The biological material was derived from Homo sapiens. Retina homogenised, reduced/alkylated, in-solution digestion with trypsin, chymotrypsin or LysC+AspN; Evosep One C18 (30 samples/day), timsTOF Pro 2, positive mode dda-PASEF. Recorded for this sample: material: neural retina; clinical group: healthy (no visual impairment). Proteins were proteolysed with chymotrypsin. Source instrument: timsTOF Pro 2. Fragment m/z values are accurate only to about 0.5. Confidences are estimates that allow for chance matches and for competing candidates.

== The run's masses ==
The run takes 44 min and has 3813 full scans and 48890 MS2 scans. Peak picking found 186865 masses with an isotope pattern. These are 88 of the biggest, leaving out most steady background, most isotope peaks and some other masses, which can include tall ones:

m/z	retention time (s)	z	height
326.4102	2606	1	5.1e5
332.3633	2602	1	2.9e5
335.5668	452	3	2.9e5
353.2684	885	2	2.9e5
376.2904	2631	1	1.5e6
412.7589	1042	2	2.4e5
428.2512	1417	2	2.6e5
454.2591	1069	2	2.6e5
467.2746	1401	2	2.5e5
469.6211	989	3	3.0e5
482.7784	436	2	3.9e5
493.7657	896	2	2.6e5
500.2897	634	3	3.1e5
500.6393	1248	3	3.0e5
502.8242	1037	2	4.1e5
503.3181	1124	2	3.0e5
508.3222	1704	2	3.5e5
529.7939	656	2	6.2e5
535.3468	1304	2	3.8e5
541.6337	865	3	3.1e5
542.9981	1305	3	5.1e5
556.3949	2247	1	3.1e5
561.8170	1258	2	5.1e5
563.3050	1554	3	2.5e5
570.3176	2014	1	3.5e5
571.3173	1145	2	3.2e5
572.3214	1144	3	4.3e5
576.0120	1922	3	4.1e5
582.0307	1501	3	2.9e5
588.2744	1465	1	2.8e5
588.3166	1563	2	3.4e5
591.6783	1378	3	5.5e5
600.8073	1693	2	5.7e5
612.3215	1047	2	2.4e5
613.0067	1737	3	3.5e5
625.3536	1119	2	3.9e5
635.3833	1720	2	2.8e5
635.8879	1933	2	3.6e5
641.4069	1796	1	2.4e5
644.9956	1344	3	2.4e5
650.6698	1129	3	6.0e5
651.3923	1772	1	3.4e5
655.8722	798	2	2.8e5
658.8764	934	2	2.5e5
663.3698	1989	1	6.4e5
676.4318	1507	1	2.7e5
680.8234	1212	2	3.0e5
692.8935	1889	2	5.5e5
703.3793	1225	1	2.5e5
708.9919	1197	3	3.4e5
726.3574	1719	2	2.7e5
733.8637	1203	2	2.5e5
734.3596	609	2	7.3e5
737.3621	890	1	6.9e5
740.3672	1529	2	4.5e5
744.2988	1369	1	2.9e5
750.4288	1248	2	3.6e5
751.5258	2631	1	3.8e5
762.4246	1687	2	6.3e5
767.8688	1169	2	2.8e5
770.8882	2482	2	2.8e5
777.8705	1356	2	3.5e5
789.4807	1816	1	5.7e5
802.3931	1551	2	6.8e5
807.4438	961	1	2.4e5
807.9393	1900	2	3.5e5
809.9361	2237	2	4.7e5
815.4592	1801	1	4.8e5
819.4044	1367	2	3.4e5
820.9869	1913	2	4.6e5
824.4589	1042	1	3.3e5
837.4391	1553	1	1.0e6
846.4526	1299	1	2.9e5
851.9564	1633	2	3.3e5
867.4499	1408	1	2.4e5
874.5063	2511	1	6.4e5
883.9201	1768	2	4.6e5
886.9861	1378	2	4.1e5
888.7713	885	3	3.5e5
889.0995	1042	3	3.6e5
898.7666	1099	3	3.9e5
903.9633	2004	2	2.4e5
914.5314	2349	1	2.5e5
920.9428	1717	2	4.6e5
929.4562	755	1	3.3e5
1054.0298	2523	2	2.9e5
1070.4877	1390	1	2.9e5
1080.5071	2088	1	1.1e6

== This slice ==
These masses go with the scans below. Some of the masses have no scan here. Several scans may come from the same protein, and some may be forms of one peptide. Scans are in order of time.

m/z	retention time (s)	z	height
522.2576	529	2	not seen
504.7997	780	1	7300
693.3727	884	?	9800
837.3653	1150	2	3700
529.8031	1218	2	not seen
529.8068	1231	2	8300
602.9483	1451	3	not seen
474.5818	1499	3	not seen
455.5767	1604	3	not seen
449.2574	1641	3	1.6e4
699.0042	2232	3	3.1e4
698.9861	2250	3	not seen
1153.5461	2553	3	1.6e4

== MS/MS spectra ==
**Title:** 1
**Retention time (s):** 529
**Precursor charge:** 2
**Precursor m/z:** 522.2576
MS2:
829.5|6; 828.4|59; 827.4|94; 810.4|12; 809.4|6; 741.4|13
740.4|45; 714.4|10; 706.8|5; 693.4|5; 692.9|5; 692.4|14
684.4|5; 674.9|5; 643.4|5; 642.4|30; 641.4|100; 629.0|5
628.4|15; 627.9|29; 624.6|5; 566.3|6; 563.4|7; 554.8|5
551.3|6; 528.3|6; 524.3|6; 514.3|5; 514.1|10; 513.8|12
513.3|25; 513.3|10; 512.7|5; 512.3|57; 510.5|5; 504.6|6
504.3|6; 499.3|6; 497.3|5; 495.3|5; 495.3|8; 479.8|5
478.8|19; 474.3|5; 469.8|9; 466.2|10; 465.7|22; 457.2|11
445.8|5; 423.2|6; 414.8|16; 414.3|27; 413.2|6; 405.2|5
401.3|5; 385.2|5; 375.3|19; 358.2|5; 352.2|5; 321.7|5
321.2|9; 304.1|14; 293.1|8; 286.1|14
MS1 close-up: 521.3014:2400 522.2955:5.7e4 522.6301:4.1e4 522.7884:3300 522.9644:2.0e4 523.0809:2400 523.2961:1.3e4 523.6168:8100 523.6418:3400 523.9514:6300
Likeliest peptide: SESVEHRSL
Match probability: 99%
Runners-up: nothing close
From: Interphotoreceptor matrix proteoglycan 2 (IMPG2, Q9BZV3)
Marked peaks: 286.1 [b3-H2O], 304.1 [b3], 321.2 [y5++], 358.2 [y3-NH3], 375.3 [y3], 385.2 [b4-H2O], 414.3 [y7++], 478.8 [y8++], 495.3 [y4-NH3], 504.3 [a5], 512.3 [y4], 641.4 [y5], 642.4 [y5 isotope], 740.4 [y6], 741.4 [y6 isotope], 809.4 [y7-H2O], 810.4 [y7-NH3], 827.4 [y7], 828.4 [y7 isotope]

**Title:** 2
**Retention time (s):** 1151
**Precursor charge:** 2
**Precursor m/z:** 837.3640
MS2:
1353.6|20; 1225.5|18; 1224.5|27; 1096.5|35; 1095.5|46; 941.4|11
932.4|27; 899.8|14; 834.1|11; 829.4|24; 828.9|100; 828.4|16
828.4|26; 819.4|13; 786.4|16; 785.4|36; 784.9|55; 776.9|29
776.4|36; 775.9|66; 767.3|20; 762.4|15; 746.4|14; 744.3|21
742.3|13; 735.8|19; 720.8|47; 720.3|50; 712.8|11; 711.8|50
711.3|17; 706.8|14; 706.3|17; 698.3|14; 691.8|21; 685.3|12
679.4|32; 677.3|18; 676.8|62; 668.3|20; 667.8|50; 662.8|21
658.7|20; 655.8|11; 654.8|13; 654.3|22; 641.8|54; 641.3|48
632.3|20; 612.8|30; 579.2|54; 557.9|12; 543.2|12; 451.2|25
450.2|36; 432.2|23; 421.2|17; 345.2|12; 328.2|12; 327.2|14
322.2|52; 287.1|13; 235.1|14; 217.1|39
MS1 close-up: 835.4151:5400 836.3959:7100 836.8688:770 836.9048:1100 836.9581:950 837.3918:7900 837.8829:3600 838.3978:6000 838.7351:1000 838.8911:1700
Likeliest peptide: SVPHPEVDAYEGASES
Match probability: 99%
Runners-up: nothing close
From: Interphotoreceptor matrix proteoglycan 2 (IMPG2, Q9BZV3)
Marked peaks: 235.1 [y2], 322.2 [y3], 421.2 [b4], 432.2 [y5-H2O], 450.2 [y5], 579.2 [y6], 612.8 [b11++], 641.3 [b12++], 676.8 [b13++], 720.3 [b14++], 742.3 [y7], 744.3 [y14++], 746.4 [b7], 784.9 [b15++ or y15-H2O++], 828.4 [precursor-H2O++], 932.4 [b9], 1095.5 [b10], 1096.5 [b10 isotope], 1224.5 [b11], 1225.5 [b11 isotope]

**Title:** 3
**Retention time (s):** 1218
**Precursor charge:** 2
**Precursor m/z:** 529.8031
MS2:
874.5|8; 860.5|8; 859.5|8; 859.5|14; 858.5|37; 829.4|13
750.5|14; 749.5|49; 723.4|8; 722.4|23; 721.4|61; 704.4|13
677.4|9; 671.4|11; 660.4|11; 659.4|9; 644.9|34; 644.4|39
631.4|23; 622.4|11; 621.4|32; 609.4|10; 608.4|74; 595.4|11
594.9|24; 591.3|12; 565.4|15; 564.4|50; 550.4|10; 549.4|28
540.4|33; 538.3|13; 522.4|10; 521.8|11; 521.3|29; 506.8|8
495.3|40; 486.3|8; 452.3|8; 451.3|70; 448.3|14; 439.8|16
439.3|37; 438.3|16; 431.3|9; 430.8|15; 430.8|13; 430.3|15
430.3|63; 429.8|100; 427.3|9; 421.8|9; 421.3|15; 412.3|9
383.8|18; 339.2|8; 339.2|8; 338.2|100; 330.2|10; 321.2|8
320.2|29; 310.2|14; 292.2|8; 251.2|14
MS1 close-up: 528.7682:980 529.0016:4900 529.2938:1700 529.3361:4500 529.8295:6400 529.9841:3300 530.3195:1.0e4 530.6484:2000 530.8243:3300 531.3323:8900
Likeliest peptide: SIHLLGKQY
Match probability: 99%
Runners-up: nothing close
From: Interphotoreceptor matrix proteoglycan 2 (IMPG2, Q9BZV3)
Marked peaks: 292.2 [y2-H2O], 310.2 [y2 or a3], 320.2 [b3-H2O], 338.2 [b3], 421.3 [y3-NH3], 429.8 [y7++], 438.3 [y3], 439.3 [b8++], 451.3 [b4], 452.3 [b4 isotope], 486.3 [y8++], 495.3 [y4], 564.4 [b5], 565.4 [b5 isotope], 591.3 [y5-NH3], 608.4 [y5], 609.4 [y5 isotope], 621.4 [b6], 622.4 [b6 isotope], 704.4 [y6-NH3], 721.4 [y6], 722.4 [y6 isotope], 749.5 [b7], 750.5 [b7 isotope], 858.5 [y7]

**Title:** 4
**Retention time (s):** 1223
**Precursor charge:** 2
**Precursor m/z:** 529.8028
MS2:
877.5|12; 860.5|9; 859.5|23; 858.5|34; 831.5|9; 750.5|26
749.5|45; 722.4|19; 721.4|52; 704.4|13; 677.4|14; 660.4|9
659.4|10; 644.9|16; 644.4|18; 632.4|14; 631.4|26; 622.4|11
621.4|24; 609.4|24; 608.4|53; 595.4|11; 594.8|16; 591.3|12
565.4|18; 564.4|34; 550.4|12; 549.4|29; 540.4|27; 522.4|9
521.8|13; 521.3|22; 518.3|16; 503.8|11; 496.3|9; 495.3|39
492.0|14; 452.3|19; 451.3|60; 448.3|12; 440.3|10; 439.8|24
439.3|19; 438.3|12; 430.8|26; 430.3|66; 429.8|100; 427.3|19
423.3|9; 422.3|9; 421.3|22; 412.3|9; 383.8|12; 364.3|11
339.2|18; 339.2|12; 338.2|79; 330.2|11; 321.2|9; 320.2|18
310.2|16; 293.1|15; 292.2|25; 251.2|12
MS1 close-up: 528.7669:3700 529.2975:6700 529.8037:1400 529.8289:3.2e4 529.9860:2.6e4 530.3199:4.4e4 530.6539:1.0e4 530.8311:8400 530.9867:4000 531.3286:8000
The same precursor as scan 3 and at about the same time. Recurring here: that scan's b6, b7, y3, y4, y5, y6, y7 and y7++.
Likeliest peptide: SIHLLGKQY
Match probability: 99%
Runners-up: nothing close
From: Interphotoreceptor matrix proteoglycan 2 (IMPG2, Q9BZV3)
Marked peaks: 292.2 [y2-H2O], 310.2 [y2 or a3], 320.2 [b3-H2O], 338.2 [b3], 421.3 [y3-NH3], 429.8 [y7++], 438.3 [y3], 451.3 [b4], 452.3 [b4 isotope], 495.3 [y4], 496.3 [y4 isotope], 564.4 [b5], 591.3 [y5-NH3], 608.4 [y5], 609.4 [y5 isotope], 621.4 [b6], 622.4 [b6 isotope], 704.4 [y6-NH3], 721.4 [y6], 722.4 [y6 isotope], 749.5 [b7], 750.5 [b7 isotope], 858.5 [y7], 877.5 [b8]

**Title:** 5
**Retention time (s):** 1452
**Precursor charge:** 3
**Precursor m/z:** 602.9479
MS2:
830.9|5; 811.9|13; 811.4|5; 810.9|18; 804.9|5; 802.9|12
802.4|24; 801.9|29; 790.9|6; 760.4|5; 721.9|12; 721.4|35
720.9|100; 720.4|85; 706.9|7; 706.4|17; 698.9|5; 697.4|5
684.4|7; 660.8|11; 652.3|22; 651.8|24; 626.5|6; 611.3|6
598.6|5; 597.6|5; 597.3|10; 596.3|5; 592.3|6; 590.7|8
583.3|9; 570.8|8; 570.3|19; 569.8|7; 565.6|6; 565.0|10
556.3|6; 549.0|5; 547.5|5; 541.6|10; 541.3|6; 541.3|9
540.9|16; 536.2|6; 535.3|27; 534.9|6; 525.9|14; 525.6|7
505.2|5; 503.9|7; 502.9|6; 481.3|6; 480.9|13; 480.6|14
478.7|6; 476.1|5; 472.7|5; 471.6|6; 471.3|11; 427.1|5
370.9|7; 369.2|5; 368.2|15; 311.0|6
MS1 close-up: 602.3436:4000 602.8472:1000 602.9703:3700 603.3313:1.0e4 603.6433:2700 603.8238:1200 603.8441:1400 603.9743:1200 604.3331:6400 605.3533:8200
Likeliest peptide: WDRLPGREEYHYW
Match probability: 99%
Runners-up: nothing close
From: Interphotoreceptor matrix proteoglycan 2 (IMPG2, Q9BZV3)
Marked peaks: 368.2 [y2], 505.2 [y3], 570.3 [y8++ or b9++], 597.3 [precursor-H2O+++], 651.8 [b10++], 720.4 [b11++], 801.9 [b12++ or y12-H2O++], 810.9 [y12++]

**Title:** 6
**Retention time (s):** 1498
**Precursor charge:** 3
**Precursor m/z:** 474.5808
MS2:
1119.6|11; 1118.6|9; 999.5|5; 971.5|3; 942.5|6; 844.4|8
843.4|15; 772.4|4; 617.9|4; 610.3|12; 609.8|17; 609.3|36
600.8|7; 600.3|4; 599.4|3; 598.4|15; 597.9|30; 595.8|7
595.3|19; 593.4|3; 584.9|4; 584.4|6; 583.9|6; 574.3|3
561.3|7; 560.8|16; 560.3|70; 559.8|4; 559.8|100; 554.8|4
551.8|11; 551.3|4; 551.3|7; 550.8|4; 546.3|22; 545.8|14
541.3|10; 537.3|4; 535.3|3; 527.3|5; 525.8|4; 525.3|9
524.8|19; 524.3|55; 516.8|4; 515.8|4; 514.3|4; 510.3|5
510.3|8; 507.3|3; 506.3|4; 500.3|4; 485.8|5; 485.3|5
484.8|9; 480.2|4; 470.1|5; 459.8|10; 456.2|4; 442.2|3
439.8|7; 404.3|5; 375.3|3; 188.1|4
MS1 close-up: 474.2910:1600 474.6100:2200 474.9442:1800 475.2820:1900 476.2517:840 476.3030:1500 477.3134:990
Likeliest peptide: FKVRVC(+57.02)QEAVW
Match probability: 98%
Runners-up: nothing close
From: Interphotoreceptor matrix proteoglycan 2 (IMPG2, Q9BZV3)
Marked peaks: 459.8 [b7++], 514.3 [b4-NH3], 524.3 [y8++ or b8++], 559.8 [b9++], 609.3 [b10++], 772.4 [b6-H2O], 1118.6 [b9]

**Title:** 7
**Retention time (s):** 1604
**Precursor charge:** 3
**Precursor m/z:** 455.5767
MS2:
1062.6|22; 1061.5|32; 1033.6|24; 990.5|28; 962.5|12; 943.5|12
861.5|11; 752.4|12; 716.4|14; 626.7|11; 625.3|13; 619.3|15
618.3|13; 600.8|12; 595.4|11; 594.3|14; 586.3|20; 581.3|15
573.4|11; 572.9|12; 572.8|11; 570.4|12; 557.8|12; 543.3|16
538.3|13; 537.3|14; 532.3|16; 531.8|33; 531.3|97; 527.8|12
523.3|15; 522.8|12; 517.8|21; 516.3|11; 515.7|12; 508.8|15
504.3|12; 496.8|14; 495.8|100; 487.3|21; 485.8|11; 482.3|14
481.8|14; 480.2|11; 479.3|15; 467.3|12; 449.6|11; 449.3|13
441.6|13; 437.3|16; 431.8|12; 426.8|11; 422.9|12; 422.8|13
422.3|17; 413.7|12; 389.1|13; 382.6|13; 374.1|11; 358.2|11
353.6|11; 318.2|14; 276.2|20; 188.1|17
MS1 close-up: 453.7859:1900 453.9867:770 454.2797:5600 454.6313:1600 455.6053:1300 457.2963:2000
Likeliest peptide: FKVRVCQEAVW
Match probability: 60%
Runners-up: nothing close
From: Interphotoreceptor matrix proteoglycan 2 (IMPG2, Q9BZV3), if the peptide is right
Marked peaks: 188.1 [b3++ or y1-NH3], 276.2 [b2], 449.6 [precursor-H2O+++], 495.8 [y8++ or b8++], 504.3 [y4], 531.3 [b4 or b9++], 861.5 [b7], 990.5 [y8 or b8], 1061.5 [b9], 1062.6 [b9 isotope]

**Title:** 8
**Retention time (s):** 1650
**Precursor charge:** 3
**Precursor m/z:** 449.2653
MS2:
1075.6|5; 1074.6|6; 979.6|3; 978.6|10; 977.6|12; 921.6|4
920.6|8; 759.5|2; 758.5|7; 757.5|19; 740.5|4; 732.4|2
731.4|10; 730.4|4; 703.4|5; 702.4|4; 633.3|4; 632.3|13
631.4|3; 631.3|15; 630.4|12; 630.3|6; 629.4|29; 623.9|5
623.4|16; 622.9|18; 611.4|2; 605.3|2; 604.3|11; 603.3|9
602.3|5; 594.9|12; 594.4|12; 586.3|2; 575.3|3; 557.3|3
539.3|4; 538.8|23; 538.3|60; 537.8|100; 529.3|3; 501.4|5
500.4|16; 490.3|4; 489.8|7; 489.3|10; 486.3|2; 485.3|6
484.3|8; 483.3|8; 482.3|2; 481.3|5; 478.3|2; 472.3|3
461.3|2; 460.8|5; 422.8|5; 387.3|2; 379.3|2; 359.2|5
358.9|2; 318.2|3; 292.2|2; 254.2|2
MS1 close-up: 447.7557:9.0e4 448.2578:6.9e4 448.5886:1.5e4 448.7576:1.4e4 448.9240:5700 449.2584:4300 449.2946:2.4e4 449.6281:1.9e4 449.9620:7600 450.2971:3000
Likeliest peptide: TGLPGYKEIRVL
Match probability: 99%
Runners-up: nothing close
From: Interphotoreceptor matrix proteoglycan 2 (IMPG2, Q9BZV3)
Marked peaks: 379.3 [y6++], 387.3 [y3], 460.8 [y7++], 489.3 [y8++], 500.4 [y4], 501.4 [y4 isotope], 537.8 [y9++], 594.4 [y10++], 622.9 [y11++], 629.4 [y5], 630.3 [y5 isotope], 740.5 [y6-NH3], 757.5 [y6], 758.5 [y6 isotope], 920.6 [y7], 921.6 [y7 isotope], 977.6 [y8], 978.6 [y8 isotope], 1074.6 [y9]

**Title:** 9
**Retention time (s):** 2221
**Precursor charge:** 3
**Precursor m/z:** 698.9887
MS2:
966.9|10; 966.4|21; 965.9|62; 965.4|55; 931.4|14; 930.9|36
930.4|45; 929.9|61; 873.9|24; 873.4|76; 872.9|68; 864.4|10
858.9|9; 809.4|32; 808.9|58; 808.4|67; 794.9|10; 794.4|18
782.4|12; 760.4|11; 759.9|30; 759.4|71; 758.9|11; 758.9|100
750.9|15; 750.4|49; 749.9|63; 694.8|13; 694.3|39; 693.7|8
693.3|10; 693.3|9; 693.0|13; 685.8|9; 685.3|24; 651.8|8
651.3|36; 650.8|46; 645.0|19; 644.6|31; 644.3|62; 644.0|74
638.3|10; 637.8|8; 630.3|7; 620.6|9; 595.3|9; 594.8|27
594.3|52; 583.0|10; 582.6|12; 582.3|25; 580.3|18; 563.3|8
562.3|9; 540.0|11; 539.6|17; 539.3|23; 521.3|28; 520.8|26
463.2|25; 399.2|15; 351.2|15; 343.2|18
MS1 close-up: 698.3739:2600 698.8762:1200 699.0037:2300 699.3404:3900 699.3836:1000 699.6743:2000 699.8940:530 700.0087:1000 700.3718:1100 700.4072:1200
Likeliest peptide: HHQHLEEEFISEVENAF
Match probability: 99%
Runners-up: nothing close
From: Interphotoreceptor matrix proteoglycan 2 (IMPG2, Q9BZV3)
Marked peaks: 351.2 [y3], 463.2 [y4-NH3 or b11+++], 520.8 [b8++], 562.3 [y5-NH3], 594.3 [b9++], 650.8 [b10++], 693.3 [precursor-H2O+++], 694.3 [b11++], 758.9 [b12++], 782.4 [b6], 808.4 [b13++], 872.9 [b14++], 929.9 [b15++], 965.9 [b16++]

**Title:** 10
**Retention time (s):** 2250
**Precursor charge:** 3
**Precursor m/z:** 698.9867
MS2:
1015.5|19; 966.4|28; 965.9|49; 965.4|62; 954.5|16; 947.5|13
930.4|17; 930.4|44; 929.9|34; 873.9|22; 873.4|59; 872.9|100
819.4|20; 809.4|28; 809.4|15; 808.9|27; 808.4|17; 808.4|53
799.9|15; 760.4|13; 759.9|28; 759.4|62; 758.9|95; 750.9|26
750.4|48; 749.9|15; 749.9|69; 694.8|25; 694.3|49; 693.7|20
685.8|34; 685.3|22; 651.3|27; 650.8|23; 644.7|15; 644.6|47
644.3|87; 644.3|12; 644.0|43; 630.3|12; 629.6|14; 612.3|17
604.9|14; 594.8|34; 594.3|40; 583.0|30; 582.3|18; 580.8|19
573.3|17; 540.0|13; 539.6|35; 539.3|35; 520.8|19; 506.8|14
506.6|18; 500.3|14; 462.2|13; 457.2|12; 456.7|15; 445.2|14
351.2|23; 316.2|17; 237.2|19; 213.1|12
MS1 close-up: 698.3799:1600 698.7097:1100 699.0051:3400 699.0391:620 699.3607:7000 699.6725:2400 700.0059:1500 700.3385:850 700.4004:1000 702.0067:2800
The same precursor as scan 9 and at about the same time. Recurring here: scan 9's b9++, b10++, b11++, b12++, b13++, b14++, b15++ and y3.
Likeliest peptide: HHQHLEEEFISEVENAF
Match probability: 99%
Runners-up: nothing close
From: Interphotoreceptor matrix proteoglycan 2 (IMPG2, Q9BZV3)
Marked peaks: 237.2 [y2], 351.2 [y3], 462.2 [y4-H2O], 520.8 [b8++], 539.6 [b13+++], 594.3 [b9++], 644.3 [b16+++], 650.8 [b10++], 685.3 [b11-H2O++], 694.3 [b11++], 749.9 [b12-H2O++], 758.9 [b12++], 808.4 [b13++], 872.9 [b14++], 930.4 [b15++], 965.4 [b16++]

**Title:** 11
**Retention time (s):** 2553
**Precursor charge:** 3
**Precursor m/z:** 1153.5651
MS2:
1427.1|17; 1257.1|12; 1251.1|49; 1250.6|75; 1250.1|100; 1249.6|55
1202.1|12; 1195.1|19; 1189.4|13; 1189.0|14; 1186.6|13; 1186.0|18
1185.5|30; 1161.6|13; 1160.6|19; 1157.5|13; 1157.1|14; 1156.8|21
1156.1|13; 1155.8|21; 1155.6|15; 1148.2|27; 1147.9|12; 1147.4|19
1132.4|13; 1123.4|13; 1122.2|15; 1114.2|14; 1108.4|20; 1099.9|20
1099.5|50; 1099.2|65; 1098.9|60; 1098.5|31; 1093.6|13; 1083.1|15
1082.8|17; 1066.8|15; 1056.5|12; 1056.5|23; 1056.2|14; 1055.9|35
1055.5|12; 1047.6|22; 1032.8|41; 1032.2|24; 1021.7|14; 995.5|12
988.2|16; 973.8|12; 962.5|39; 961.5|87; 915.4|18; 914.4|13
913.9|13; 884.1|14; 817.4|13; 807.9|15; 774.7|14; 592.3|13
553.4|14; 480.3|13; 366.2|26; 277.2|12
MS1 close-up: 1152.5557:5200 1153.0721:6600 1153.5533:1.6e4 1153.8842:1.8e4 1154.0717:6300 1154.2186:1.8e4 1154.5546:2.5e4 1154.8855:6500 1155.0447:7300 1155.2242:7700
Likeliest peptide: SLERPEESISNEIENVIEEATKPAGEQIAEF
Match probability: 60%
Runners-up: nothing close
From: Interphotoreceptor matrix proteoglycan 2 (IMPG2, Q9BZV3), if the peptide is right
Marked peaks: 277.2 [y2-H2O], 366.2 [y3], 913.9 [b16++], 961.5 [y9], 962.5 [y9 isotope], 988.2 [y18++], 1032.2 [b28+++], 1055.9 [b29+++], 1098.9 [b30+++], 1099.5 [b19++], 1147.9 [precursor-H2O+++], 1185.5 [b21++], 1250.1 [b22++], 1427.1 [b26++]

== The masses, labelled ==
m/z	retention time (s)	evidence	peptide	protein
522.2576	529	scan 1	SESVEHRSL	IMPG2
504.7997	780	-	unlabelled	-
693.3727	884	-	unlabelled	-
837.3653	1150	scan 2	SVPHPEVDAYEGASES	IMPG2
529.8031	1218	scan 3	SIHLLGKQY	IMPG2
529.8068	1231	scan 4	SIHLLGKQY	IMPG2
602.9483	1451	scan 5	WDRLPGREEYHYW	IMPG2
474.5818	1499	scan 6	FKVRVC(+57.02)QEAVW	IMPG2
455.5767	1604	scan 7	FKVRVCQEAVW (uncertain)	IMPG2, if the peptide is right
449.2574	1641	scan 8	TGLPGYKEIRVL	IMPG2
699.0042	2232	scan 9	HHQHLEEEFISEVENAF	IMPG2
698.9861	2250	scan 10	HHQHLEEEFISEVENAF	IMPG2
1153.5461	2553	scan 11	SLERPEESISNEIENVIEEATKPAGEQIAEF (uncertain)	IMPG2, if the peptide is right

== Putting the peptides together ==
- Scans 1, 2, 3, 4, 5, 6, 8, 9 and 10: 7 peptides of Interphotoreceptor matrix proteoglycan 2 (IMPG2, Q9BZV3). These scans cover residues 108-118, 125-137, 156-164, 199-214, 246-254 and 265-293 of its 1241 residues. Scans 7 and 11 may belong here too.